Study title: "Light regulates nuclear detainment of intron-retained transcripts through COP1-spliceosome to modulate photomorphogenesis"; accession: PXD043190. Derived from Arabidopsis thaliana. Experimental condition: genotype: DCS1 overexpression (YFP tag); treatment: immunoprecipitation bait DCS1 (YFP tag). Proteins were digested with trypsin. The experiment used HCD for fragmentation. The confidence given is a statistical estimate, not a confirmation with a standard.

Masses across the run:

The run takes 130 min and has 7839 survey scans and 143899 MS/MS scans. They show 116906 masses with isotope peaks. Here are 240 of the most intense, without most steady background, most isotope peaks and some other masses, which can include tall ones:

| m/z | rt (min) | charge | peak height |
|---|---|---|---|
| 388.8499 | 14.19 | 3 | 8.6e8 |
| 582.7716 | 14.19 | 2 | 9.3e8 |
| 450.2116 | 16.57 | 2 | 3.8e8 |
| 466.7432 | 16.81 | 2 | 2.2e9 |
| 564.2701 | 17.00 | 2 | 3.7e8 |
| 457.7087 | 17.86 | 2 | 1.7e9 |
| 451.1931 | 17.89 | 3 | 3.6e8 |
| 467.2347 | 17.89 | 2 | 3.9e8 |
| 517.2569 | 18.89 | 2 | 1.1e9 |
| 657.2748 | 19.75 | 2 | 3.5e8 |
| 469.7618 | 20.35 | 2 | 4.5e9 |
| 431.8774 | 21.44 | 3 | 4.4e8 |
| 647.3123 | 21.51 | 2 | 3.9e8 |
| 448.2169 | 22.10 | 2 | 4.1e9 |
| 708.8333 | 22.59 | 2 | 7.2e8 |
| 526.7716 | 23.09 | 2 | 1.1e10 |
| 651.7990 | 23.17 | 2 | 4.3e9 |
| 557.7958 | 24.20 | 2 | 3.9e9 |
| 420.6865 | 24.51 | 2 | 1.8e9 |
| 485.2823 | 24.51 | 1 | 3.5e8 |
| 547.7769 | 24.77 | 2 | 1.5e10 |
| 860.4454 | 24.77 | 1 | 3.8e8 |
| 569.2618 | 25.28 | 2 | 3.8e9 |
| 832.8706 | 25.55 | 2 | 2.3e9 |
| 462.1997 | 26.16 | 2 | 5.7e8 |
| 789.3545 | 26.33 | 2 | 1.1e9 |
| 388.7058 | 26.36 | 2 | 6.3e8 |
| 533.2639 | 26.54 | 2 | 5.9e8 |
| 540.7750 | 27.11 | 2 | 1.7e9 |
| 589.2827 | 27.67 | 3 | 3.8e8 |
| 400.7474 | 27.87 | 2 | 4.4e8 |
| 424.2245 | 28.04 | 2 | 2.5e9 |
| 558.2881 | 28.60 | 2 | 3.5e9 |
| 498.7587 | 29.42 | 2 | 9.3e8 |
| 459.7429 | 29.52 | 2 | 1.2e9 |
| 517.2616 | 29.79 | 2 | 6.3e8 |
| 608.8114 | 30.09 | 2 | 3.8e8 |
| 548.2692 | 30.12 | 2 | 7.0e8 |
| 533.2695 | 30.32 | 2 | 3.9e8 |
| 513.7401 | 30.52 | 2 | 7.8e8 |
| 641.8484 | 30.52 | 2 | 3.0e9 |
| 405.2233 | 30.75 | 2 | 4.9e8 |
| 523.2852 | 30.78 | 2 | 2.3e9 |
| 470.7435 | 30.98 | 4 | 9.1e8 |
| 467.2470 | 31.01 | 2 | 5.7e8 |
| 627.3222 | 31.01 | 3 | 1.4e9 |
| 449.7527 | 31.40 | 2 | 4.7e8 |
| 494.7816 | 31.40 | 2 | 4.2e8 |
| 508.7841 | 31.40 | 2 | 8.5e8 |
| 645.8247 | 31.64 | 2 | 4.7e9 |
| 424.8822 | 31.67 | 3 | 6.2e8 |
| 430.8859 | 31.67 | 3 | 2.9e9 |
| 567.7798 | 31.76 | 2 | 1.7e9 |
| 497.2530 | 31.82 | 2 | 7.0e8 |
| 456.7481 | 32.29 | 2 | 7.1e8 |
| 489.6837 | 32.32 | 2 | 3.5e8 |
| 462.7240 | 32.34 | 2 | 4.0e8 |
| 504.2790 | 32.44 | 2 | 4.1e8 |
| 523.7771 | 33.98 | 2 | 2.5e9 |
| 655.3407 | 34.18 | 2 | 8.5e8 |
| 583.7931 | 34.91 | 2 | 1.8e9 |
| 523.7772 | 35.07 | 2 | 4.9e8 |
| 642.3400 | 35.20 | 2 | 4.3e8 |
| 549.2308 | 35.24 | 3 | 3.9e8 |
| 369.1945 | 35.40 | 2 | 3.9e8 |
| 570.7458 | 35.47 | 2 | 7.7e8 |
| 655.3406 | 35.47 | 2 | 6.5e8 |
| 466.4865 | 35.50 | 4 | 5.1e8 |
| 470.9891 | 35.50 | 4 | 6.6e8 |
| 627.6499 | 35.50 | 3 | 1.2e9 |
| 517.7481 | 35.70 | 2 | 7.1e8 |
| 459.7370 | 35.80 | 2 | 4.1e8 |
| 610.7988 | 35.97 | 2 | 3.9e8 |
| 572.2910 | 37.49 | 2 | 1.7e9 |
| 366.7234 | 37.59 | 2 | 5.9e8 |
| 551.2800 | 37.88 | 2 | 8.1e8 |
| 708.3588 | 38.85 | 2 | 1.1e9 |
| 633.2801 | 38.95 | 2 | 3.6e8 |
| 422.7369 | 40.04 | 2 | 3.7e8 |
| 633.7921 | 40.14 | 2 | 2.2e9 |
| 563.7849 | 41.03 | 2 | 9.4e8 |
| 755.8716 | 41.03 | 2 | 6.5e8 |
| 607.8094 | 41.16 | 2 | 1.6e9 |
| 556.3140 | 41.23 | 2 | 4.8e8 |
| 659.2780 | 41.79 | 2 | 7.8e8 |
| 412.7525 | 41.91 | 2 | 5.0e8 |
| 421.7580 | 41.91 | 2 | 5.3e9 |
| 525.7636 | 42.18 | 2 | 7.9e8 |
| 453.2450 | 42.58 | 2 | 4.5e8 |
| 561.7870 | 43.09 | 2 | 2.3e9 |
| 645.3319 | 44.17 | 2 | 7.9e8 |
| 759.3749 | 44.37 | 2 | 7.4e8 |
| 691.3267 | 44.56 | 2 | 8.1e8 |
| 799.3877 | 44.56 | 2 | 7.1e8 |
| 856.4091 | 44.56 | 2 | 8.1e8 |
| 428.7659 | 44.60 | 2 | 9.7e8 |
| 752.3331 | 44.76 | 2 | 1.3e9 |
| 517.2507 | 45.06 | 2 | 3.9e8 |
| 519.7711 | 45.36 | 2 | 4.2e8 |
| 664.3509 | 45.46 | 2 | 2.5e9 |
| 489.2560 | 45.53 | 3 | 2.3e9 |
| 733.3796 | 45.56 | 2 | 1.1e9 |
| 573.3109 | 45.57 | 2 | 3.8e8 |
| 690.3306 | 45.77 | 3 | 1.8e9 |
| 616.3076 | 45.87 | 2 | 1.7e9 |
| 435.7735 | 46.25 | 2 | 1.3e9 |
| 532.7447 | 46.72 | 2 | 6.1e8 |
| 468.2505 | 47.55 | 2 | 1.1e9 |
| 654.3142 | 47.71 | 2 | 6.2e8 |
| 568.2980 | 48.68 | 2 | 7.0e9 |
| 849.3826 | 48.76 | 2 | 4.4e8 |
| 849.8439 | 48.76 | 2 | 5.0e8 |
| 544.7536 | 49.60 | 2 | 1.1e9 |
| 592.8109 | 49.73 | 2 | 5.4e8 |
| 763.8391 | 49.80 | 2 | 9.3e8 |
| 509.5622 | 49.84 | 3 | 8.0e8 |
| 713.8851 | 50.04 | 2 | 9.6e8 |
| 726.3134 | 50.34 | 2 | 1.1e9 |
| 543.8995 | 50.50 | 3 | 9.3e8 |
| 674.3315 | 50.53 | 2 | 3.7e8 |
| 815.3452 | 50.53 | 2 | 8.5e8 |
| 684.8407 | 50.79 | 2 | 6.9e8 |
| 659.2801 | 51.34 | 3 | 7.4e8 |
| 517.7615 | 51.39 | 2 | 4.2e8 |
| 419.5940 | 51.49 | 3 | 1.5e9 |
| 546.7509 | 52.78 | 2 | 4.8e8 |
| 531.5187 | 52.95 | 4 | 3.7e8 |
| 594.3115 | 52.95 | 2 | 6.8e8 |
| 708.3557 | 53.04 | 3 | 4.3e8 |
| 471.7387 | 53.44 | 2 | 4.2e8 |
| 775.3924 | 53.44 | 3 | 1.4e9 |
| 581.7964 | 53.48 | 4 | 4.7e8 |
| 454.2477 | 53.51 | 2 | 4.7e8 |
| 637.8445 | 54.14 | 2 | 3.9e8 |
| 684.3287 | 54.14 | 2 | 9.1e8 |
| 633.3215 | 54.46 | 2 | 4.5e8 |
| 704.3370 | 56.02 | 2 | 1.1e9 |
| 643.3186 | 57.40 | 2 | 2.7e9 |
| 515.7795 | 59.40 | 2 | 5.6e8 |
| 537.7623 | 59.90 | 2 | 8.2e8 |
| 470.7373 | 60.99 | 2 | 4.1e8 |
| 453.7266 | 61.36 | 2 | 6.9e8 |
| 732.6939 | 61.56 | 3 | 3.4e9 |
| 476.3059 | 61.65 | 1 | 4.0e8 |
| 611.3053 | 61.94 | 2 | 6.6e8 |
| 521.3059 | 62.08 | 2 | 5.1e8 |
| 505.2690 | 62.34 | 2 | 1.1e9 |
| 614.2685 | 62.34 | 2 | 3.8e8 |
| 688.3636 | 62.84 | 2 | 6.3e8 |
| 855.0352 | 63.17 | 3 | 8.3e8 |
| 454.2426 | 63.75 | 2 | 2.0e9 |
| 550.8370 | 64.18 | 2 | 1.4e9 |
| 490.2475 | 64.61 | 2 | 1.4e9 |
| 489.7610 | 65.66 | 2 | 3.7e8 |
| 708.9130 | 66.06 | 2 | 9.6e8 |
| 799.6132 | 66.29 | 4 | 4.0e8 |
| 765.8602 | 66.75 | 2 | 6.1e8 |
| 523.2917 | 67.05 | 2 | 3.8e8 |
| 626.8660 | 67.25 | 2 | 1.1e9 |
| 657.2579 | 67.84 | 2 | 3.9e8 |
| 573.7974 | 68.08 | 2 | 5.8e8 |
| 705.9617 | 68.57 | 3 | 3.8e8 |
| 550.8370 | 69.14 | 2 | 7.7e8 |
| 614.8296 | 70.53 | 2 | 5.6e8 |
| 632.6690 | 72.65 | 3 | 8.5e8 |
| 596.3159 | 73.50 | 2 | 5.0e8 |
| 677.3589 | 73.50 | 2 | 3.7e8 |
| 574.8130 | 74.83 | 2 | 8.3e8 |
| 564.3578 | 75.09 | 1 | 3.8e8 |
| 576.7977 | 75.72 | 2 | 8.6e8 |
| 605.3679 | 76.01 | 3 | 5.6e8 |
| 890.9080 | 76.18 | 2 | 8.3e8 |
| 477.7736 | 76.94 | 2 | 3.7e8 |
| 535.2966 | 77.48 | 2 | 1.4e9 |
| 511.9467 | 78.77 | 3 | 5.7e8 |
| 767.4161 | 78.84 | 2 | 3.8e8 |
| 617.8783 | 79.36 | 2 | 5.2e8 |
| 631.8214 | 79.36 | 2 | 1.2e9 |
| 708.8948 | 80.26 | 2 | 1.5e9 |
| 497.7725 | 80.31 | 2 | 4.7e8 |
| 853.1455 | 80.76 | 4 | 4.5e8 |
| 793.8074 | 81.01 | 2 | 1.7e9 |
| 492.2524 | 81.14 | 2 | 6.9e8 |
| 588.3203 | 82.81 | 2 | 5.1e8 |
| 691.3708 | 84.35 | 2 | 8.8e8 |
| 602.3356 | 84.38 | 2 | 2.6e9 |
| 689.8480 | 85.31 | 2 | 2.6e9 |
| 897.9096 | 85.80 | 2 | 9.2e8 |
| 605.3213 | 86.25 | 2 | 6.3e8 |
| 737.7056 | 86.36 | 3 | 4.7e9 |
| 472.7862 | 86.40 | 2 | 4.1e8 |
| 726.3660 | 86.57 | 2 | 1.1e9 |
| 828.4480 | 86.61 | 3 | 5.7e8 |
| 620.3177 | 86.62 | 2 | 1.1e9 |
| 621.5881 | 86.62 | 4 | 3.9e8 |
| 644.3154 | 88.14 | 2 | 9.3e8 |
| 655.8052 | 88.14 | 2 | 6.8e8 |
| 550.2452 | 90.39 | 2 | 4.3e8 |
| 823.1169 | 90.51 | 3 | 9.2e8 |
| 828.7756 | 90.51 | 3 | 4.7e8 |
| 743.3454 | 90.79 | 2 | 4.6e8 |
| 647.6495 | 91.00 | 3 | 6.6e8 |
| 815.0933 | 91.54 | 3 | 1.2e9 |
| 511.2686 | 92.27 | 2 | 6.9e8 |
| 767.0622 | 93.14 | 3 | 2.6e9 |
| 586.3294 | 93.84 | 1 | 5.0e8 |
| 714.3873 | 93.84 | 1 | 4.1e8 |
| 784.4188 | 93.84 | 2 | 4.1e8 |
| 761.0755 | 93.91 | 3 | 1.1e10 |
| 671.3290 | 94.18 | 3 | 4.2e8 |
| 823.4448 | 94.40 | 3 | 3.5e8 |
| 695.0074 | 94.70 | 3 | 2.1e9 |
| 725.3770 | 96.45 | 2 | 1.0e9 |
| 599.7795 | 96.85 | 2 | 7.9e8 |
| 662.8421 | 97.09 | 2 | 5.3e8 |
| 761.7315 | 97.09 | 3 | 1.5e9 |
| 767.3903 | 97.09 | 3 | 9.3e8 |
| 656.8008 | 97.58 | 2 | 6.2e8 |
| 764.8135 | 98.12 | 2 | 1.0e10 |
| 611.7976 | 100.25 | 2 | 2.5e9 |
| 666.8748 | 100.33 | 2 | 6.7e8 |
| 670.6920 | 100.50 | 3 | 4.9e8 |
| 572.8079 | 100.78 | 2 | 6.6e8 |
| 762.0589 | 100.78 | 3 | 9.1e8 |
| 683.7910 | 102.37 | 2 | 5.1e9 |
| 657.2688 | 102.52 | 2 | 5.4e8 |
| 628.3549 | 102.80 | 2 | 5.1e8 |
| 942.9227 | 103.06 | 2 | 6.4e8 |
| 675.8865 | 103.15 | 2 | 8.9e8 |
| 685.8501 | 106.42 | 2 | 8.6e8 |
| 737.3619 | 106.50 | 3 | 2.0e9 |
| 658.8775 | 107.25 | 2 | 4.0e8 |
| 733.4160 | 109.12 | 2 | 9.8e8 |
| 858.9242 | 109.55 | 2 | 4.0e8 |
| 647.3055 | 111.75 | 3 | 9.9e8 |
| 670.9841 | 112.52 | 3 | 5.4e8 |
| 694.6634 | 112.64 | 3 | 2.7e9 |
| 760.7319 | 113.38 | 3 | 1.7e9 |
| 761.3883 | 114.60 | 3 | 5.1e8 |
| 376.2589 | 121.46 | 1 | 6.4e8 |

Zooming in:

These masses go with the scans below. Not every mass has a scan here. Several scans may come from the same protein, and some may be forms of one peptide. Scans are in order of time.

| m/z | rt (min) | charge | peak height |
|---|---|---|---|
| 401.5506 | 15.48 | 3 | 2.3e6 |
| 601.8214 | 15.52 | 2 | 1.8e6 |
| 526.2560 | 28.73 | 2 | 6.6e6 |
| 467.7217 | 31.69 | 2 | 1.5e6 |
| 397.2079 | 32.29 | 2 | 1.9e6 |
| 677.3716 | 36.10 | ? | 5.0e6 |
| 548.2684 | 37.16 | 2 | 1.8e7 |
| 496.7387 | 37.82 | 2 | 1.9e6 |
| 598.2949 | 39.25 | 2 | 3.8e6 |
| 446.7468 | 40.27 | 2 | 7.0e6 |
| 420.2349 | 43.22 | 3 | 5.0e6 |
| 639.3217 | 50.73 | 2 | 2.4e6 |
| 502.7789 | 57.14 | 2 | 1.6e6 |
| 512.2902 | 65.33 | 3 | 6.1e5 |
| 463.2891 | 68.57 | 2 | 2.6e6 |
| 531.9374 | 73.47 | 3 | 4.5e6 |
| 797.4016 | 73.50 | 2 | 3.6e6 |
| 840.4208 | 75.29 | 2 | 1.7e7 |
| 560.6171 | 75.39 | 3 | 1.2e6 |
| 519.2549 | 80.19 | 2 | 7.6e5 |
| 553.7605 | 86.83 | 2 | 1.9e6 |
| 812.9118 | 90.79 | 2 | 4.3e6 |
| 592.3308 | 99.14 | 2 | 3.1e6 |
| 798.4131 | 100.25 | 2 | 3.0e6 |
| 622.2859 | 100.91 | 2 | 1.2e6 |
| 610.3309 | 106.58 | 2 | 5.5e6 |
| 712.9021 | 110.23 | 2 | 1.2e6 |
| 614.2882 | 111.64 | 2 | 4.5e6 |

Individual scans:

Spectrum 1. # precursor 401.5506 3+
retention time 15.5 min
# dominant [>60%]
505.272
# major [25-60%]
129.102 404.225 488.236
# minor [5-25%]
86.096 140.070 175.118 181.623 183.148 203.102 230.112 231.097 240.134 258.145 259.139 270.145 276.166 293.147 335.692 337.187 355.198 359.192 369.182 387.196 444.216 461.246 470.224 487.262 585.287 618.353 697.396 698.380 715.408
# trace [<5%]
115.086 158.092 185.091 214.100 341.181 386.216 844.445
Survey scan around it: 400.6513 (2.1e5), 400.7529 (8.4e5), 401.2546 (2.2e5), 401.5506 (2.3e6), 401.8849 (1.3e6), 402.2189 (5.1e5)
Peaks accounted for:
| m/z | ion |
|---|---|
| 175.118 | y1 |
| 276.166 | y2 |
| 404.225 | y3 |
| 505.272 | y4 |
| 618.353 | y5 |
| 715.408 | y6 |
| 844.445 | y7 |
| 231.097 | b2 |
| 359.192 | b3 |
| 488.236 | b4 |
| 585.287 | b5 |
| 293.147 | b5^2 |
| 158.092 | y1-NH3 |
| 259.139 | y2-NH3 |
| 386.216 | y3-H2O |
| 387.196 | y3-NH3 |
| 487.262 | y4-H2O |
| 697.396 | y6-H2O |
| 341.181 | b3-H2O |
| 470.224 | b4-H2O |
| 203.102 | a2 |
| 230.112 | internal-TQ |
| 240.134 | internal-EK-H2O |
| 258.145 | internal-EK |
| 337.187 | internal-KEP-H2O |
| 355.198 | internal-KEP |
| 86.096 | L/I immonium |
Candidates, best first: {"TEKEPITQTR": "99%"}

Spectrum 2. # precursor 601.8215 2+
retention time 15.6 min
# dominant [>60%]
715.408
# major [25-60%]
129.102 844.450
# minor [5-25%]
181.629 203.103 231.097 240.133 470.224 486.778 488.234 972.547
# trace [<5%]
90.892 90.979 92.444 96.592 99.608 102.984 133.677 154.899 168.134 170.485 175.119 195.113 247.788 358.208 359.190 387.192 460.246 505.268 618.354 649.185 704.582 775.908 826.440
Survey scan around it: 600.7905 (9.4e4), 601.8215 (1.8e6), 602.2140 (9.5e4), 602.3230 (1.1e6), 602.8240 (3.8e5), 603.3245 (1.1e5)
Same neutral mass as scan 1, in a different charge state and at about the same time. Recurring here: that scan's b2, b3, b4, y1, y4, y5, y6 and y7.
Peaks accounted for:
| m/z | ion |
|---|---|
| 175.119 | y1 |
| 505.268 | y4 |
| 618.354 | y5 |
| 715.408 | y6 |
| 358.208 | y6^2 |
| 844.450 | y7 |
| 972.547 | y8 |
| 486.778 | y8^2 |
| 231.097 | b2 |
| 359.190 | b3 |
| 488.234 | b4 |
| 387.192 | y3-NH3 |
| 826.440 | y7-H2O |
| 470.224 | b4-H2O |
| 203.103 | a2 |
Candidates, best first: {"TEKEPITQTR": "99%"}

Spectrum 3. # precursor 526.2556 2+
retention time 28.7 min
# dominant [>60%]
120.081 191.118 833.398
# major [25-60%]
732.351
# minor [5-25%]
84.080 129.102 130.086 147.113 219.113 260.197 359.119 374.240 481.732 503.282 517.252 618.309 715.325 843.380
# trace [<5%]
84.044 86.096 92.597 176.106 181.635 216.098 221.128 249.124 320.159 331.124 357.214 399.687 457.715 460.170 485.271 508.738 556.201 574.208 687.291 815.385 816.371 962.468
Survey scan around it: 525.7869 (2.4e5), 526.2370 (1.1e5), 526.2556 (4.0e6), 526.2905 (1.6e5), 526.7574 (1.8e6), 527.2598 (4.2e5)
Peaks accounted for:
| m/z | ion |
|---|---|
| 147.113 | y1 |
| 260.197 | y2 |
| 374.240 | y3 |
| 503.282 | y4 |
| 618.309 | y5 |
| 732.351 | y6 |
| 833.398 | y7 |
| 219.113 | b2 |
| 320.159 | b3 |
| 129.102 | y1-H2O |
| 130.086 | y1-NH3 |
| 357.214 | y3-NH3 |
| 485.271 | y4-H2O |
| 715.325 | y6-NH3 |
| 815.385 | y7-H2O |
| 816.371 | y7-NH3 |
| 481.732 | y8-H2O^2 |
| 191.118 | a2 |
| 517.252 | precursor-H2O^2 |
| 216.098 | internal-TN |
| 221.128 | internal-FT-CO |
| 249.124 | internal-FT |
| 331.124 | internal-TND |
| 359.119 | internal-NDE |
| 460.170 | internal-TNDE |
| 84.044 | E-H2O immonium |
| 84.080 | K-NH3 immonium |
| 86.096 | L/I immonium |
| 120.081 | F immonium |
Candidates, best first: {"AFTNDENLK": "99%"}

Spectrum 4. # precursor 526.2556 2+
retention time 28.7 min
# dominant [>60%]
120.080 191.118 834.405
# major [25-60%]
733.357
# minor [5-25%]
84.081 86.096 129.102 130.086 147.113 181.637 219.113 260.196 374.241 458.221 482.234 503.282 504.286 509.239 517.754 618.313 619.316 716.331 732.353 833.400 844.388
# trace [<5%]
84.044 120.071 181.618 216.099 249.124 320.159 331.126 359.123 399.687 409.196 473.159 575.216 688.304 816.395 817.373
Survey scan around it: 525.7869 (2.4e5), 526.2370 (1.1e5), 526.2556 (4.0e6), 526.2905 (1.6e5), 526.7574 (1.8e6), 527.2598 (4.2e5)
Same precursor as scan 3 and at about the same time. Shared peaks include that scan's b3, y1, y2, y3, y4, y5, y6 and y7.
Peaks accounted for:
| m/z | ion |
|---|---|
| 147.113 | y1 |
| 260.196 | y2 |
| 374.241 | y3 |
| 503.282 | y4 |
| 618.313 | y5 |
| 732.353 | y6 |
| 833.400 | y7 |
| 219.113 | b2 |
| 320.159 | b3 |
| 129.102 | y1-H2O |
| 130.086 | y1-NH3 |
| 191.118 | a2 |
| 216.099 | internal-TN |
| 249.124 | internal-FT |
| 331.126 | internal-TND |
| 359.123 | internal-NDE |
| 473.159 | internal-NDEN |
| 84.044 | E-H2O immonium |
| 84.081 | K-NH3 immonium |
| 86.096 | L/I immonium |
| 120.080 | F immonium |
Candidates, best first: {"AFTNDENLK": "99%"}

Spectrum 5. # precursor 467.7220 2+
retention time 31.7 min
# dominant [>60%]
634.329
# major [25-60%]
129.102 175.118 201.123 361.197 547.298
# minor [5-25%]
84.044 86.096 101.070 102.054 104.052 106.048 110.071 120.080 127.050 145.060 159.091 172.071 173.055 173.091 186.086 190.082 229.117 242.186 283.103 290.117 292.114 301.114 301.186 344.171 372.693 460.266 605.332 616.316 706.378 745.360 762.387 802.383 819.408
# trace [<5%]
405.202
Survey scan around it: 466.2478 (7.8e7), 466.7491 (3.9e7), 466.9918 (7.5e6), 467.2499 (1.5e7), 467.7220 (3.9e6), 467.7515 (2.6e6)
Peaks accounted for:
| m/z | ion |
|---|---|
| 175.118 | y1 |
| 361.197 | y2 |
| 460.266 | y3 |
| 547.298 | y4 |
| 634.329 | y5 |
| 762.387 | y6 |
| 819.408 | y7 |
| 173.055 | b2 |
| 301.114 | b3 |
| 344.171 | y2-NH3 |
| 616.316 | y5-H2O |
| 745.360 | y6-NH3 |
| 372.693 | y6-H2O^2 |
| 802.383 | y7-NH3 |
| 283.103 | b3-H2O |
| 145.060 | a2 |
| 186.086 | internal-GQ |
| 84.044 | Q-NH3 immonium |
| 101.070 | Q immonium |
| 159.091 | W immonium |
Candidates, best first: {"N(+0.98)GQSSVWR": "99%"}

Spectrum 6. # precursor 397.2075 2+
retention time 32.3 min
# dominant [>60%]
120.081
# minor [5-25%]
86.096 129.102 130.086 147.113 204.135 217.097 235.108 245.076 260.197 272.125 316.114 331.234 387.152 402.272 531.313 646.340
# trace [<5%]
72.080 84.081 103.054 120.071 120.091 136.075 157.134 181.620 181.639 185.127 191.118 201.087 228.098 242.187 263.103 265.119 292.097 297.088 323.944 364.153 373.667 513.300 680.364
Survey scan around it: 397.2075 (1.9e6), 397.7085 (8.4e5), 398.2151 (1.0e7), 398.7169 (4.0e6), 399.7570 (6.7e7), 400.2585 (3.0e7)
Peaks accounted for:
| m/z | ion |
|---|---|
| 147.113 | y1 |
| 260.197 | y2 |
| 331.234 | y3 |
| 402.272 | y4 |
| 531.313 | y5 |
| 646.340 | y6 |
| 263.103 | b2 |
| 129.102 | y1-H2O |
| 130.086 | y1-NH3 |
| 242.187 | y2-H2O |
| 513.300 | y5-H2O |
| 235.108 | a2 |
| 364.153 | a3 |
| 157.134 | internal-AL-CO |
| 185.127 | internal-AL |
| 201.087 | internal-EA |
| 245.076 | internal-DE |
| 272.125 | internal-EAA |
| 316.114 | internal-DEA |
| 387.152 | internal-DEAA |
| 84.081 | K-NH3 immonium |
| 86.096 | L/I immonium |
| 120.081 | F immonium |
Candidates, best first: {"FDEAALK": "95%"}

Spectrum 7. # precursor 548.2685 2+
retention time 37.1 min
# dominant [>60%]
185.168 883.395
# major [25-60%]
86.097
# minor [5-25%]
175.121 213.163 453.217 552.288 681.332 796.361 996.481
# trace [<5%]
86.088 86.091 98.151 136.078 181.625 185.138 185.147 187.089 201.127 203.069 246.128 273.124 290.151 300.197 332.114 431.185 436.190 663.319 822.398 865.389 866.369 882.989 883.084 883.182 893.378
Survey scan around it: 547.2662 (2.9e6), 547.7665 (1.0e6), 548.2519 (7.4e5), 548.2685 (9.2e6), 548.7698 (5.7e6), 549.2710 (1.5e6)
Peaks accounted for:
| m/z | ion |
|---|---|
| 175.121 | y1 |
| 290.151 | y2 |
| 453.217 | y3 |
| 552.288 | y4 |
| 681.332 | y5 |
| 796.361 | y6 |
| 883.395 | y7 |
| 996.481 | y8 |
| 213.163 | b2 |
| 300.197 | b3 |
| 273.124 | y2-NH3 |
| 436.190 | y3-NH3 |
| 663.319 | y5-H2O |
| 865.389 | y7-H2O |
| 866.369 | y7-NH3 |
| 185.168 | a2 |
| 201.127 | internal-IS |
| 203.069 | internal-SD |
| 332.114 | internal-SDE |
| 431.185 | internal-SDEV |
| 86.097 | L/I immonium |
| 136.078 | Y immonium |
Candidates, best first: {"VISDEVYDR": "99%"}

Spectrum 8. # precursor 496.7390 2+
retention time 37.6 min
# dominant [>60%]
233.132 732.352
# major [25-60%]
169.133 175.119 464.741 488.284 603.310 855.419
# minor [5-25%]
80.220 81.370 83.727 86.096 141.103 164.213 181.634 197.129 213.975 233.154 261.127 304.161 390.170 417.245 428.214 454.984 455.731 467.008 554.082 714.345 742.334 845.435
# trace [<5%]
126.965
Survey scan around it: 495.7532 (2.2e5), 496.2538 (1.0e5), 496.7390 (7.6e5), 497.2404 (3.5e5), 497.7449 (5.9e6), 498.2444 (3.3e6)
Peaks accounted for:
| m/z | ion |
|---|---|
| 175.119 | y1 |
| 304.161 | y2 |
| 417.245 | y3 |
| 488.284 | y4 |
| 603.310 | y5 |
| 732.352 | y6 |
| 845.435 | y7 |
| 261.127 | b2 |
| 390.170 | b3 |
| 714.345 | y6-H2O |
| 197.129 | b2-CH4SO |
| 233.132 | a2 |
| 464.741 | precursor-CH4SO^2 |
| 86.096 | L/I immonium |
Candidates, best first: {"M(+15.99)LEDALER": "99%"}

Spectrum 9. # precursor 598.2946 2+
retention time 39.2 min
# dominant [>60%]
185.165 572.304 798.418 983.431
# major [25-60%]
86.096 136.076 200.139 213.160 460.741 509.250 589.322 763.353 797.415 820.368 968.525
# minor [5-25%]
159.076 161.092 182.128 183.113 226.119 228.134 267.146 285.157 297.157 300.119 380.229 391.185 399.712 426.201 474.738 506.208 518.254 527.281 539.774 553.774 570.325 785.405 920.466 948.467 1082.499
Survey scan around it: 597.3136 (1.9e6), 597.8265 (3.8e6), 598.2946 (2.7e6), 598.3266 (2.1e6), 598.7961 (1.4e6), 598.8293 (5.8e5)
Peaks accounted for:
| m/z | ion |
|---|---|
| 391.185 | y3 |
| 506.208 | y4 |
| 763.353 | y7 |
| 820.368 | y8 |
| 983.431 | y9 |
| 1082.499 | y10 |
| 213.160 | b2 |
| 185.165 | a2 |
| 86.096 | L/I immonium |
| 136.076 | Y immonium |
Candidates, best first: {"IVYGGSIDEDK": "99%"}

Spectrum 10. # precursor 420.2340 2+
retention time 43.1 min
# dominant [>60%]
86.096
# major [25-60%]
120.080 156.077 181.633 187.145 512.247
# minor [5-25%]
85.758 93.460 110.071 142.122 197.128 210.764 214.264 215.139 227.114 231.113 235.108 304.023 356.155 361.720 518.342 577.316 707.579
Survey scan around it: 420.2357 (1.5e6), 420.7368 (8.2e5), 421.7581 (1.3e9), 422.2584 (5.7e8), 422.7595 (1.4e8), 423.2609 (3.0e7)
Peaks accounted for:
| m/z | ion |
|---|---|
| 156.077 | y1 |
| 227.114 | y2 |
| 356.155 | y3 |
| 512.247 | y5 |
| 215.139 | b2 |
| 197.128 | b2-H2O |
| 187.145 | a2 |
| 86.096 | L/I immonium |
| 110.071 | H immonium |
Candidates, best first: {"ITIGVEAH": "99%"}

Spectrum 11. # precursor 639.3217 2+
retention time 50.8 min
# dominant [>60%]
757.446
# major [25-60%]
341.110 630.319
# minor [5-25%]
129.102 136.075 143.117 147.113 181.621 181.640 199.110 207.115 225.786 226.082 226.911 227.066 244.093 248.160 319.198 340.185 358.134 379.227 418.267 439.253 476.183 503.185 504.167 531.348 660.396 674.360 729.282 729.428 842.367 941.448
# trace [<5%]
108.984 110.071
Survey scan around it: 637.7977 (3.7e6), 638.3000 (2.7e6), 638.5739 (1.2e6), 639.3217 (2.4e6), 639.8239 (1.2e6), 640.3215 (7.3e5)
Peaks accounted for:
| m/z | ion |
|---|---|
| 147.113 | y1 |
| 248.160 | y2 |
| 319.198 | y3 |
| 418.267 | y4 |
| 531.348 | y5 |
| 660.396 | y6 |
| 757.446 | y7 |
| 379.227 | y7^2 |
| 244.093 | b2 |
| 358.134 | b3 |
| 129.102 | y1-H2O |
| 226.082 | b2-H2O |
| 227.066 | b2-NH3 |
| 341.110 | b3-NH3 |
| 503.185 | b4-H2O |
| 504.167 | b4-NH3 |
| 729.282 | b6-H2O |
| 842.367 | b7-H2O |
| 941.448 | b8-H2O |
| 630.319 | precursor-H2O^2 |
| 340.185 | internal-PEL |
| 439.253 | internal-PELV |
| 136.075 | Y immonium |
Candidates, best first: {"QDNYPELVATK": "99%"}

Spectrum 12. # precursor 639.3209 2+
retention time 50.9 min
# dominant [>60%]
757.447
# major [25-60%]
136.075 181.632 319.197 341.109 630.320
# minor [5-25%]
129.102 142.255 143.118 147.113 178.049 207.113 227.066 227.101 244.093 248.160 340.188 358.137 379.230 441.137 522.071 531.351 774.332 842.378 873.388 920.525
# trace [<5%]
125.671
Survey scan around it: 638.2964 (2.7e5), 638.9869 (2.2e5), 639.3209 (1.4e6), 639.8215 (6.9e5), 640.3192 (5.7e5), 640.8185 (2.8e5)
The same precursor as scan 11 and at about the same time. Recurring here: scan 11's b2, b3, y1, y2, y3, y5, y7 and y7^2.
Peaks accounted for:
| m/z | ion |
|---|---|
| 147.113 | y1 |
| 248.160 | y2 |
| 319.197 | y3 |
| 531.351 | y5 |
| 757.447 | y7 |
| 379.230 | y7^2 |
| 920.525 | y8 |
| 244.093 | b2 |
| 358.137 | b3 |
| 129.102 | y1-H2O |
| 227.066 | b2-NH3 |
| 341.109 | b3-NH3 |
| 842.378 | b7-H2O |
| 630.320 | precursor-H2O^2 |
| 227.101 | internal-PE |
| 340.188 | internal-PEL |
| 136.075 | Y immonium |
Candidates, best first: {"QDNYPELVATK": "99%"}

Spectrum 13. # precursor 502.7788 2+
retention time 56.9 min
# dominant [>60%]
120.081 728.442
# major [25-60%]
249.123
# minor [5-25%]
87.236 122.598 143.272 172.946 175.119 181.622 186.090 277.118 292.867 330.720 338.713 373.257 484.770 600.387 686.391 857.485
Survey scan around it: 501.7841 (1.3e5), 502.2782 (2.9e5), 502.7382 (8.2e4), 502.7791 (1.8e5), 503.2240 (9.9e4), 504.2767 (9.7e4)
Peaks accounted for:
| m/z | ion |
|---|---|
| 175.119 | y1 |
| 373.257 | y3 |
| 600.387 | y5 |
| 728.442 | y7 |
| 857.485 | y8 |
| 277.118 | b2 |
| 249.123 | a2 |
| 120.081 | F immonium |
Candidates, best first: {"FEGANLVVR": "99%"}

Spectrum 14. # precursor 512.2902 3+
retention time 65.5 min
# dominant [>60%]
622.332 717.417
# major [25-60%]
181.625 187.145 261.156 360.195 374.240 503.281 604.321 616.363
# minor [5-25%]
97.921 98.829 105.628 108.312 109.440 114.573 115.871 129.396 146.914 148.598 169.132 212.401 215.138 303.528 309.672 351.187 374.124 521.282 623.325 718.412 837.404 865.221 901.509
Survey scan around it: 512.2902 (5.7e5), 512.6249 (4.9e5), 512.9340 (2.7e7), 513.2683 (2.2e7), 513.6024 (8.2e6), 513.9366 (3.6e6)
Peaks accounted for:
| m/z | ion |
|---|---|
| 261.156 | y3 |
| 374.240 | y4 |
| 503.281 | y5 |
| 616.363 | y6 |
| 717.417 | y7 |
| 521.282 | b5 |
| 622.332 | b6 |
| 360.195 | b7^2 |
| 604.321 | b6-H2O |
| 351.187 | b7-H2O^2 |
| 187.145 | internal-LT-CO |
| 215.138 | internal-LT |
Candidates, best first: {"AAQHLTPVTLELGGK": "99%"}

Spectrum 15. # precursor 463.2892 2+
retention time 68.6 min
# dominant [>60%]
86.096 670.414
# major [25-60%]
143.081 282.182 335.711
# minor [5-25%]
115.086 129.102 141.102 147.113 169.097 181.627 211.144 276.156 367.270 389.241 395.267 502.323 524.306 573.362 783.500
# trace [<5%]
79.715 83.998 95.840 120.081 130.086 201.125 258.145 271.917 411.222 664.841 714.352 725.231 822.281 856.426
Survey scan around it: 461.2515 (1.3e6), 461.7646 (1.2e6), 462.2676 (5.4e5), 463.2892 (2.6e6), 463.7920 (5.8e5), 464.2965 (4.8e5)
Peaks accounted for:
| m/z | ion |
|---|---|
| 147.113 | y1 |
| 276.156 | y2 |
| 389.241 | y3 |
| 502.323 | y4 |
| 573.362 | y5 |
| 670.414 | y6 |
| 335.711 | y6^2 |
| 783.500 | y7 |
| 143.081 | b2 |
| 129.102 | y1-H2O |
| 130.086 | y1-NH3 |
| 258.145 | y2-H2O |
| 115.086 | a2 |
| 141.102 | internal-PA-CO |
| 169.097 | internal-PA |
| 211.144 | internal-LP |
| 282.182 | internal-ALP |
| 395.267 | internal-LPAI |
| 524.306 | internal-PAILE |
| 86.096 | L/I immonium |
Candidates, best first: {"AALPAILEK": "99%"}

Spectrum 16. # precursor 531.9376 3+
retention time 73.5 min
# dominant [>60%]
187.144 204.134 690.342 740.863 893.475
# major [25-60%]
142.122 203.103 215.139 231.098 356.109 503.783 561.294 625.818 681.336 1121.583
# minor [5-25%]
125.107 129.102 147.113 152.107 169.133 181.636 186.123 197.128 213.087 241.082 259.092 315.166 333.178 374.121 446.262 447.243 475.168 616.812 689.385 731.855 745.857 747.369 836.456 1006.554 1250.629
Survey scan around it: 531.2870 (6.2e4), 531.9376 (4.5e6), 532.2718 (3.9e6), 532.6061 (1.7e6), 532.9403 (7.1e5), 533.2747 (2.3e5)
Peaks accounted for:
| m/z | ion |
|---|---|
| 147.113 | y1 |
| 204.134 | y2 |
| 333.178 | y3 |
| 446.262 | y4 |
| 561.294 | y5 |
| 689.385 | y6 |
| 836.456 | y7 |
| 893.475 | y8 |
| 447.243 | y8^2 |
| 1006.554 | y9 |
| 503.783 | y9^2 |
| 1121.583 | y10 |
| 1250.629 | y11 |
| 625.818 | y11^2 |
| 690.342 | y12^2 |
| 740.863 | y13^2 |
| 215.139 | b2 |
| 129.102 | y1-H2O |
| 186.123 | y2-H2O |
| 315.166 | y3-H2O |
| 616.812 | y11-H2O^2 |
| 681.336 | y12-H2O^2 |
| 731.855 | y13-H2O^2 |
| 197.128 | b2-H2O |
| 187.144 | a2 |
| 203.103 | internal-TE-CO |
| 213.087 | internal-TE-H2O |
| 231.098 | internal-TE |
| 241.082 | internal-EE-H2O |
| 259.092 | internal-EE |
| 356.109 | internal-EED-H2O |
| 374.121 | internal-EED |
| 475.168 | internal-TEED |
Candidates, best first: {"LTEEDLGFKDLEGK": "99%"}

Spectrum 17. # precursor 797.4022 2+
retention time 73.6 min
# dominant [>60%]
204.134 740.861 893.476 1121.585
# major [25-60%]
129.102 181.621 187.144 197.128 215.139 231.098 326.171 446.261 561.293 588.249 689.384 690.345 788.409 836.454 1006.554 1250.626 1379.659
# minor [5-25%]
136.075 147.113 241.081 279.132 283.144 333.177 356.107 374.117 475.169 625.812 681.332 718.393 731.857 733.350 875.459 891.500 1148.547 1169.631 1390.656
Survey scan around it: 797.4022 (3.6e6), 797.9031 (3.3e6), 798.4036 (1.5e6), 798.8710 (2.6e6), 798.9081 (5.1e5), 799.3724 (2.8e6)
The same neutral mass as scan 16, at another charge and at about the same time. Shared peaks include that scan's y7, y8, y9, y10, y11, y11^2, y12^2 and y13^2.
Peaks accounted for:
| m/z | ion |
|---|---|
| 147.113 | y1 |
| 204.134 | y2 |
| 333.177 | y3 |
| 446.261 | y4 |
| 561.293 | y5 |
| 689.384 | y6 |
| 836.454 | y7 |
| 893.476 | y8 |
| 1006.554 | y9 |
| 1121.585 | y10 |
| 1250.626 | y11 |
| 625.812 | y11^2 |
| 1379.659 | y12 |
| 690.345 | y12^2 |
| 740.861 | y13^2 |
| 215.139 | b2 |
| 588.249 | b5 |
| 1148.547 | b10 |
| 129.102 | y1-H2O |
| 875.459 | y8-H2O |
| 681.332 | y12-H2O^2 |
| 731.857 | y13-H2O^2 |
| 197.128 | b2-H2O |
| 326.171 | b3-H2O |
| 187.144 | a2 |
| 231.098 | internal-TE |
| 356.107 | internal-EED-H2O |
| 374.117 | internal-EED |
| 475.169 | internal-TEED |
Candidates, best first: {"LTEEDLGFKDLEGK": "99%"}

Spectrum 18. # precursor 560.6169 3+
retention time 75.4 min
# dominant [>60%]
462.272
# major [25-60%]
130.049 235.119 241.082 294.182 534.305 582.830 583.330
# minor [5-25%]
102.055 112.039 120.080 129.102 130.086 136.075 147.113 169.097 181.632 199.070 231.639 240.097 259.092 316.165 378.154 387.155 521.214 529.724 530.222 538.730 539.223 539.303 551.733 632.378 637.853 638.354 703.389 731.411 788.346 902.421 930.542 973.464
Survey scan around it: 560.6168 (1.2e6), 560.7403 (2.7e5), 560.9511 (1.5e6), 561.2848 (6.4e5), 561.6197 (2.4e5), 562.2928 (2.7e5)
Peaks accounted for:
| m/z | ion |
|---|---|
| 147.113 | y1 |
| 294.182 | y2 |
| 462.272 | y4 |
| 231.639 | y4^2 |
| 632.378 | y6 |
| 930.542 | y9 |
| 534.305 | y10^2 |
| 582.830 | y11^2 |
| 130.049 | b1 |
| 259.092 | b2 |
| 129.102 | y1-H2O |
| 130.086 | y1-NH3 |
| 241.082 | b2-H2O |
| 102.055 | a1 |
| 169.097 | internal-PA |
| 235.119 | internal-PH |
| 316.165 | internal-PAF |
| 120.080 | F immonium |
| 583.330 | y11^2 13C |
Candidates, best first: {"(+42.01)-SEEQPHANLAVPAFK": "99%"}

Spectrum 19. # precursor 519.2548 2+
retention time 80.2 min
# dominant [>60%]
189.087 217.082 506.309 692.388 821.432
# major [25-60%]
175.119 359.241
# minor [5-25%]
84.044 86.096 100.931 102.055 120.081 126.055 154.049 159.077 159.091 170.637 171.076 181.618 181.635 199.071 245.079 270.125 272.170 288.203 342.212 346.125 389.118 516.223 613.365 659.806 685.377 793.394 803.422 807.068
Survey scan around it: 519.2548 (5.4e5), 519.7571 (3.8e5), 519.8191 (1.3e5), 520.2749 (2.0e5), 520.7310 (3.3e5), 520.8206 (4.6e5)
Peaks accounted for:
| m/z | ion |
|---|---|
| 175.119 | y1 |
| 288.203 | y2 |
| 359.241 | y3 |
| 506.309 | y4 |
| 692.388 | y5 |
| 821.432 | y6 |
| 217.082 | b2 |
| 346.125 | b3 |
| 342.212 | y3-NH3 |
| 803.422 | y6-H2O |
| 199.071 | b2-H2O |
| 189.087 | a2 |
| 84.044 | E-H2O immonium |
| 86.096 | L/I immonium |
| 102.055 | E immonium |
| 120.081 | F immonium |
| 159.091 | W immonium |
Candidates, best first: {"SEEWFALR": "99%"}

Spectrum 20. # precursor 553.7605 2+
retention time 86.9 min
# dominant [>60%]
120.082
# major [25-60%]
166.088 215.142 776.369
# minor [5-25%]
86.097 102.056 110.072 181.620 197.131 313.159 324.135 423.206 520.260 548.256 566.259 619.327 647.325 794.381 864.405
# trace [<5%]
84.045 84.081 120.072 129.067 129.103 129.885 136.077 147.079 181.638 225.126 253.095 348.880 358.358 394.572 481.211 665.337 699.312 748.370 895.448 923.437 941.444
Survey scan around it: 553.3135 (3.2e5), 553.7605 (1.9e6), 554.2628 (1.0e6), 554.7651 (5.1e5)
Peaks accounted for:
| m/z | ion |
|---|---|
| 166.088 | y1 |
| 313.159 | y2 |
| 864.405 | y7 |
| 566.259 | b5 |
| 665.337 | b6 |
| 794.381 | b7 |
| 941.444 | b8 |
| 225.126 | b2-H2O |
| 548.256 | b5-H2O |
| 647.325 | b6-H2O |
| 776.369 | b7-H2O |
| 923.437 | b8-H2O |
| 102.056 | a1 |
| 215.142 | a2 |
| 253.095 | internal-DH |
| 324.135 | internal-ADH |
| 423.206 | internal-ADHV |
| 481.211 | internal-DHVE |
| 84.045 | E-H2O immonium |
| 86.097 | L/I immonium |
| 110.072 | H immonium |
| 120.082 | F immonium |
Candidates, best first: {"EIADHVEFF": "99%"}

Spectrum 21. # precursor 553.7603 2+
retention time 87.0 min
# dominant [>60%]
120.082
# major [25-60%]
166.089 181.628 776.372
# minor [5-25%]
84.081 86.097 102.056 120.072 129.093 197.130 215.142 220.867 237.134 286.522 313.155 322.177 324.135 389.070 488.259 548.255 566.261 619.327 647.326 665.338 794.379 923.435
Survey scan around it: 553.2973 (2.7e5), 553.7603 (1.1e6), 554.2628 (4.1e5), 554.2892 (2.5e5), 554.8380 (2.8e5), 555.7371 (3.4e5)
Same precursor as scan 20 and at about the same time. Shared peaks include scan 20's b5, b6, b7, y1 and y2.
Peaks accounted for:
| m/z | ion |
|---|---|
| 166.089 | y1 |
| 313.155 | y2 |
| 566.261 | b5 |
| 665.338 | b6 |
| 794.379 | b7 |
| 548.255 | b5-H2O |
| 647.326 | b6-H2O |
| 776.372 | b7-H2O |
| 923.435 | b8-H2O |
| 102.056 | a1 |
| 215.142 | a2 |
| 324.135 | internal-ADH |
| 86.097 | L/I immonium |
| 120.082 | F immonium |
Candidates, best first: {"EIADHVEFF": "98%"}

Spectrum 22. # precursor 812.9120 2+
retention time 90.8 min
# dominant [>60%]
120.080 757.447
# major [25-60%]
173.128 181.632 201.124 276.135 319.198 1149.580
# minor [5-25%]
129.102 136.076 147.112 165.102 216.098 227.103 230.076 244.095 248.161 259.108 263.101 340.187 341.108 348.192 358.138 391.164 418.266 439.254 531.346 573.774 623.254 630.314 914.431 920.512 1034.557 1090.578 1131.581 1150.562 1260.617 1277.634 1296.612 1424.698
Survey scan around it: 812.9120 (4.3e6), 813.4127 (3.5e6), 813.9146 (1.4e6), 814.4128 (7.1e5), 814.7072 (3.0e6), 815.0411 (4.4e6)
Compared with scan 11, this peptide measures about 347.18 Da heavier. The peaks in common include scan 11's y1, y2, y3, y4, y5 and y7.
Peaks accounted for:
| m/z | ion |
|---|---|
| 147.112 | y1 |
| 248.161 | y2 |
| 319.198 | y3 |
| 418.266 | y4 |
| 531.346 | y5 |
| 757.447 | y7 |
| 920.512 | y8 |
| 1034.557 | y9 |
| 1149.580 | y10 |
| 1277.634 | y11 |
| 1424.698 | y12 |
| 201.124 | b2 |
| 348.192 | b3 |
| 129.102 | y1-H2O |
| 1260.617 | y11-NH3 |
| 630.314 | y11-H2O^2 |
| 173.128 | a2 |
| 216.098 | internal-QD-CO |
| 227.103 | internal-PE |
| 230.076 | internal-DN |
| 244.095 | internal-QD |
| 276.135 | internal-FQ |
| 340.187 | internal-PEL |
| 358.138 | internal-QDN |
| 391.164 | internal-FQD |
| 439.254 | internal-PELV |
| 120.080 | F immonium |
| 136.076 | Y immonium |
Candidates, best first: {"SLFQDNYPELVATK": "99%"}

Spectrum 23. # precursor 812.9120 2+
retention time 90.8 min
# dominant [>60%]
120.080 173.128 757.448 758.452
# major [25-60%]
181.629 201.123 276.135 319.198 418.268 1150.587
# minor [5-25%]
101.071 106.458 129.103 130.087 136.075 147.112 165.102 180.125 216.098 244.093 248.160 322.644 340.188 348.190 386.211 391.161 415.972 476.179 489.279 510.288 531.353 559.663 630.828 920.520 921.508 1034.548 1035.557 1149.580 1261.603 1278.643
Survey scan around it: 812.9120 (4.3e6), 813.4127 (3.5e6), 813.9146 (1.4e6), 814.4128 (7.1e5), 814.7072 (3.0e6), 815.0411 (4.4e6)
The same precursor as scan 22 and at about the same time. Shared peaks include that scan's y2, y3, y4, y5, y7, y8, y9 and y10.
Peaks accounted for:
| m/z | ion |
|---|---|
| 147.112 | y1 |
| 248.160 | y2 |
| 319.198 | y3 |
| 418.268 | y4 |
| 531.353 | y5 |
| 757.448 | y7 |
| 920.520 | y8 |
| 1034.548 | y9 |
| 1149.580 | y10 |
| 201.123 | b2 |
| 348.190 | b3 |
| 129.103 | y1-H2O |
| 130.087 | y1-NH3 |
| 173.128 | a2 |
| 216.098 | internal-QD-CO |
| 244.093 | internal-QD |
| 276.135 | internal-FQ |
| 340.188 | internal-PEL |
| 391.161 | internal-FQD |
| 101.071 | Q immonium |
| 120.080 | F immonium |
| 136.075 | Y immonium |
Candidates, best first: {"SLFQDNYPELVATK": "99%"}

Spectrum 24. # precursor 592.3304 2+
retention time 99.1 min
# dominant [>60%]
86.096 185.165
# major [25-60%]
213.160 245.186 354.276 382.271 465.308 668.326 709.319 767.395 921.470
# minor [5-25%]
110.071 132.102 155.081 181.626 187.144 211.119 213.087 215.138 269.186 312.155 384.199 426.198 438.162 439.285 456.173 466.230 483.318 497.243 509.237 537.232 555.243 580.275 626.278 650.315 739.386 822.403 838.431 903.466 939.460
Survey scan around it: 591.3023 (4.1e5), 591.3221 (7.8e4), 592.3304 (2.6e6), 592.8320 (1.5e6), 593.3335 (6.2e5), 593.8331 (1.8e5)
Peaks accounted for:
| m/z | ion |
|---|---|
| 132.102 | y1 |
| 245.186 | y2 |
| 213.160 | b2 |
| 668.326 | b7 |
| 767.395 | b8 |
| 838.431 | b9 |
| 650.315 | b7-H2O |
| 921.470 | b10-H2O |
| 185.165 | a2 |
| 155.081 | internal-GP |
| 187.144 | internal-TI-CO |
| 213.087 | internal-PD |
| 215.138 | internal-TI |
| 312.155 | internal-PDV |
| 86.096 | L/I immonium |
Candidates, best first: {"VIEGGPDVATIL": "99%"}

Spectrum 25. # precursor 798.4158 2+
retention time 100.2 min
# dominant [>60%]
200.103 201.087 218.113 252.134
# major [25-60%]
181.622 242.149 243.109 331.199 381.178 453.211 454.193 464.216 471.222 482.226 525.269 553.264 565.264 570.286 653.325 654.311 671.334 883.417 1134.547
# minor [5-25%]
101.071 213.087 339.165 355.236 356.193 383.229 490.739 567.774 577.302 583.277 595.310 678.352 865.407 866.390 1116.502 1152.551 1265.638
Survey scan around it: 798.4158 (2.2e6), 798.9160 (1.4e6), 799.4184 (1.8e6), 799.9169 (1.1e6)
Peaks accounted for:
| m/z | ion |
|---|---|
| 218.113 | y2 |
| 331.199 | y3 |
| 243.109 | b2 |
| 356.193 | b3 |
| 471.222 | b4 |
| 570.286 | b5 |
| 671.334 | b6 |
| 883.417 | b8 |
| 1152.551 | b11 |
| 1265.638 | b12 |
| 200.103 | y2-H2O |
| 201.087 | y2-NH3 |
| 339.165 | b3-NH3 |
| 453.211 | b4-H2O |
| 454.193 | b4-NH3 |
| 553.264 | b5-NH3 |
| 653.325 | b6-H2O |
| 654.311 | b6-NH3 |
| 865.407 | b8-H2O |
| 866.390 | b8-NH3 |
| 1134.547 | b11-H2O |
| 101.071 | a1 |
| 213.087 | internal-PD |
| 242.149 | internal-IQ |
| 355.236 | internal-IIQ |
| 381.178 | internal-PDPA |
| 383.229 | internal-PATI |
| 482.226 | internal-PDPAT |
| 595.310 | internal-PDPATI |
Candidates, best first: {"QNLDVTPDPATIIQA": "99%"}

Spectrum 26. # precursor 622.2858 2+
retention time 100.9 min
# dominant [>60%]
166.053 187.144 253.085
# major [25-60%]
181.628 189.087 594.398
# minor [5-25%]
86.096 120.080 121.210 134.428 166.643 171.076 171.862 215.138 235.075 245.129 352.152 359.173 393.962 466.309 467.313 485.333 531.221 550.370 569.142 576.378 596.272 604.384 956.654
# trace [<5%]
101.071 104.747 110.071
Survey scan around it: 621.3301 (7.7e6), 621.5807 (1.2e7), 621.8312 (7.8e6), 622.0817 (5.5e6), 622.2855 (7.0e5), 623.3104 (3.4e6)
Peaks accounted for:
| m/z | ion |
|---|---|
| 166.053 | y1 |
| 253.085 | y2 |
| 352.152 | y3 |
| 596.272 | y5 |
| 215.138 | b2 |
| 189.087 | y2-CH4SO |
| 235.075 | y2-H2O |
| 187.144 | a2 |
| 245.129 | internal-PF |
| 359.173 | internal-NPF |
| 86.096 | L/I immonium |
| 120.080 | F immonium |
Candidates, best first: {"TIFGDNPFVSM(+15.99)": "99%"}

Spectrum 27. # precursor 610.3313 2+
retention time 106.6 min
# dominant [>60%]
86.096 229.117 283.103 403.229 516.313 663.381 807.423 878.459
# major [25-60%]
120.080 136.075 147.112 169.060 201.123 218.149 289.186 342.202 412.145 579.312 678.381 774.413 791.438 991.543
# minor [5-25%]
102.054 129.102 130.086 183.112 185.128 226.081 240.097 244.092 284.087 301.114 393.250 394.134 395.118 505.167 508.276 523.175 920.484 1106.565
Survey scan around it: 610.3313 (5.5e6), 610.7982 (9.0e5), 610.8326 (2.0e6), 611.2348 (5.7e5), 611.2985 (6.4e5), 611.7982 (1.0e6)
Peaks accounted for:
| m/z | ion |
|---|---|
| 147.112 | y1 |
| 393.250 | y3 |
| 508.276 | y4 |
| 579.312 | y5 |
| 678.381 | y6 |
| 807.423 | y7 |
| 878.459 | y8 |
| 991.543 | y9 |
| 1106.565 | y10 |
| 229.117 | b2 |
| 342.202 | b3 |
| 129.102 | y1-H2O |
| 130.086 | y1-NH3 |
| 201.123 | a2 |
| 185.128 | internal-LA |
| 86.096 | L/I immonium |
| 102.054 | E immonium |
| 120.080 | F immonium |
Candidates, best first: {"LDLAEVADFVK": "99%"}

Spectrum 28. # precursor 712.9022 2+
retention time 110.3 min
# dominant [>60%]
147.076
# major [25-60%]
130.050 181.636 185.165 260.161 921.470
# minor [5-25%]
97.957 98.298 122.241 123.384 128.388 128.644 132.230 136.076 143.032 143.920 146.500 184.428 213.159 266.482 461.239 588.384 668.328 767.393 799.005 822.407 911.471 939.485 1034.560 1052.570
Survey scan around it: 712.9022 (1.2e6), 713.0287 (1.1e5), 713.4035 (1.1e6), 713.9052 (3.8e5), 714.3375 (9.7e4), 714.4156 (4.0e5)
Relative to scan 24, the neutral mass is about 241.14 Da heavier. The peaks in common include scan 24's b2, b7 and b8.
Peaks accounted for:
| m/z | ion |
|---|---|
| 147.076 | y1 |
| 260.161 | y2 |
| 213.159 | b2 |
| 668.328 | b7 |
| 767.393 | b8 |
| 939.485 | b10 |
| 1052.570 | b11 |
| 130.050 | y1-NH3 |
| 921.470 | b10-H2O |
| 1034.560 | b11-H2O |
| 185.165 | a2 |
Candidates, best first: {"VIEGGPDVATILLQ": "99%"}

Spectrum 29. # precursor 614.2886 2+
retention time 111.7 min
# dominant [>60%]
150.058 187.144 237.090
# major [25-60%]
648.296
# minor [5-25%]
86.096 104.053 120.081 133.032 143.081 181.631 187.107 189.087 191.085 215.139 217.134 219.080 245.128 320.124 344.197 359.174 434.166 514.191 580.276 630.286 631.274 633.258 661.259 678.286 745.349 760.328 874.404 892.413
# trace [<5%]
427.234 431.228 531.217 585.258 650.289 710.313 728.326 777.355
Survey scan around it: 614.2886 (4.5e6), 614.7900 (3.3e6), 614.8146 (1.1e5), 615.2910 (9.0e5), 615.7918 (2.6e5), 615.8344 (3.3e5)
Relative to scan 26, the neutral mass is about 15.99 Da lighter. Recurring here: that scan's b2. Shifted by that mass: scan 26's y1 to 150.058, y2 to 237.090, y5 to 580.276.
Peaks accounted for:
| m/z | ion |
|---|---|
| 150.058 | y1 |
| 237.090 | y2 |
| 580.276 | y5 |
| 215.139 | b2 |
| 648.296 | b6 |
| 745.349 | b7 |
| 892.413 | b8 |
| 219.080 | y2-H2O |
| 344.197 | b3-H2O |
| 630.286 | b6-H2O |
| 631.274 | b6-NH3 |
| 728.326 | b7-NH3 |
| 874.404 | b8-H2O |
| 187.144 | a2 |
| 187.107 | internal-VS |
| 217.134 | internal-PF-CO |
| 245.128 | internal-PF |
| 320.124 | internal-FGD |
| 431.228 | internal-PFVS |
| 434.166 | internal-FGDN |
| 86.096 | L/I immonium |
| 104.053 | M immonium |
| 120.081 | F immonium |
Candidates, best first: {"TIFGDNPFVSM": "99%"}

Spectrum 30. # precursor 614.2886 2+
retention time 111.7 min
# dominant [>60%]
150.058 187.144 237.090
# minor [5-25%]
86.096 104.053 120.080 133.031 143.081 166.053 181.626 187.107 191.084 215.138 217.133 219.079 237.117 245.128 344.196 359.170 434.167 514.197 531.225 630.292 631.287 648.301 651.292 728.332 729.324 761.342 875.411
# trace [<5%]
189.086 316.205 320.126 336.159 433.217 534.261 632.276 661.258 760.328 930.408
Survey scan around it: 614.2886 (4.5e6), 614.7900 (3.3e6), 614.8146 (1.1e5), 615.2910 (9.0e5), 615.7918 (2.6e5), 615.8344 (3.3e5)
Same precursor as scan 29 and at about the same time. Recurring here: that scan's b2, b6, y1 and y2.
Peaks accounted for:
| m/z | ion |
|---|---|
| 150.058 | y1 |
| 237.090 | y2 |
| 336.159 | y3 |
| 215.138 | b2 |
| 534.261 | b5 |
| 648.301 | b6 |
| 219.079 | y2-H2O |
| 344.196 | b3-H2O |
| 630.292 | b6-H2O |
| 728.332 | b7-NH3 |
| 187.144 | a2 |
| 187.107 | internal-VS |
| 217.133 | internal-PF-CO |
| 245.128 | internal-PF |
| 320.126 | internal-FGD |
| 359.170 | internal-NPF |
| 434.167 | internal-FGDN |
| 86.096 | L/I immonium |
| 104.053 | M immonium |
| 120.080 | F immonium |
Candidates, best first: {"TIFGDNPFVSM": "99%"}

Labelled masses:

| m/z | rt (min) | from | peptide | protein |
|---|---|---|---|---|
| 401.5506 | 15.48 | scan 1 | TEKEPITQTR | SUR1 |
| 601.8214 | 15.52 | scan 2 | TEKEPITQTR | SUR1 |
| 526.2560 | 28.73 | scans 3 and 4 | AFTNDENLK | ALDH3F1 |
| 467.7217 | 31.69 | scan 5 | N(+0.98)GQSSVWR | SUR1 |
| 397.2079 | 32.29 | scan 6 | FDEAALK | Small ribosomal subunit protein mS29 (A0A654EAI6) |
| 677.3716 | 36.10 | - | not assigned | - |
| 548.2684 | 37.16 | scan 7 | VISDEVYDR | SUR1 |
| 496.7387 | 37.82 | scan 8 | M(+15.99)LEDALER | SUR1 (or a close relative) |
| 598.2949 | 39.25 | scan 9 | IVYGGSIDEDK | ALDH3F1 |
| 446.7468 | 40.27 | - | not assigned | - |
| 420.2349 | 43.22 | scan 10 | ITIGVEAH | SUR1 |
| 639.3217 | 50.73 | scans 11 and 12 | QDNYPELVATK | PATL6 |
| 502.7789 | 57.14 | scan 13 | FEGANLVVR | At2g27140 (Q9ZVC6) |
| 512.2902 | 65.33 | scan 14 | AAQHLTPVTLELGGK | ALDH3F1 |
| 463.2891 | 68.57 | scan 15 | AALPAILEK | SUR1 |
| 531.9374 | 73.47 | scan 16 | LTEEDLGFKDLEGK | PATL6 |
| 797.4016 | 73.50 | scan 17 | LTEEDLGFKDLEGK | PATL6 |
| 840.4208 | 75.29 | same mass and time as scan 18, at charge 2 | (+42.01)-SEEQPHANLAVPAFK | SUR1 |
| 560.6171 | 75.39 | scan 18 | (+42.01)-SEEQPHANLAVPAFK | SUR1 |
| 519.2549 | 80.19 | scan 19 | SEEWFALR | YqaJ viral recombinase domain-containing protein (A0A178WQM0) |
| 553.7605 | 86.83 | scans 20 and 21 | EIADHVEFF | YqaJ viral recombinase domain-containing protein (A0A178WQM0) |
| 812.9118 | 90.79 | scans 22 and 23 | SLFQDNYPELVATK | PATL6 |
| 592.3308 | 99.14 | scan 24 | VIEGGPDVATIL | ALDH3F1 |
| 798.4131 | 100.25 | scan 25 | QNLDVTPDPATIIQA | SUR1 |
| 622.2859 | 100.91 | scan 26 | TIFGDNPFVSM(+15.99) | SUR1 |
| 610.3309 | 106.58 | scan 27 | LDLAEVADFVK | ACLA-3 |
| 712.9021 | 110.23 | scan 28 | VIEGGPDVATILLQ | ALDH3F1 |
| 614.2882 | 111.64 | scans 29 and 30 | TIFGDNPFVSM | SUR1 |

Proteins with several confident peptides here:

- Scans 1, 2, 5, 7, 8, 10, 15, 18, 25, 26, 29 and 30: 9 peptides of S-alkyl-thiohydroximate lyase SUR1 (SUR1, Q9SIV0). These scans cover residues 2-34, 240-259, 308-330 and 416-431 of its 462 residues. 1 of the peptides could also come from a close relative.
- Scans 3, 4, 9, 14, 24 and 28: 5 peptides of Aldehyde dehydrogenase family 3 member F1 (ALDH3F1, Q70E96). These scans cover residues 169-182, 204-218, 315-325 and 378-386 of its 484 residues.
- Scans 11, 12, 16, 17, 22 and 23: 3 peptides of Patellin-6 (PATL6, Q9SCU1). These scans cover residues 118-131 and 220-233 of its 409 residues.
- Scans 19, 20 and 21: 2 peptides of YqaJ viral recombinase domain-containing protein (At1g67660, A0A178WQM0). These scans cover residues 118-125 and 347-355 of its 355 residues.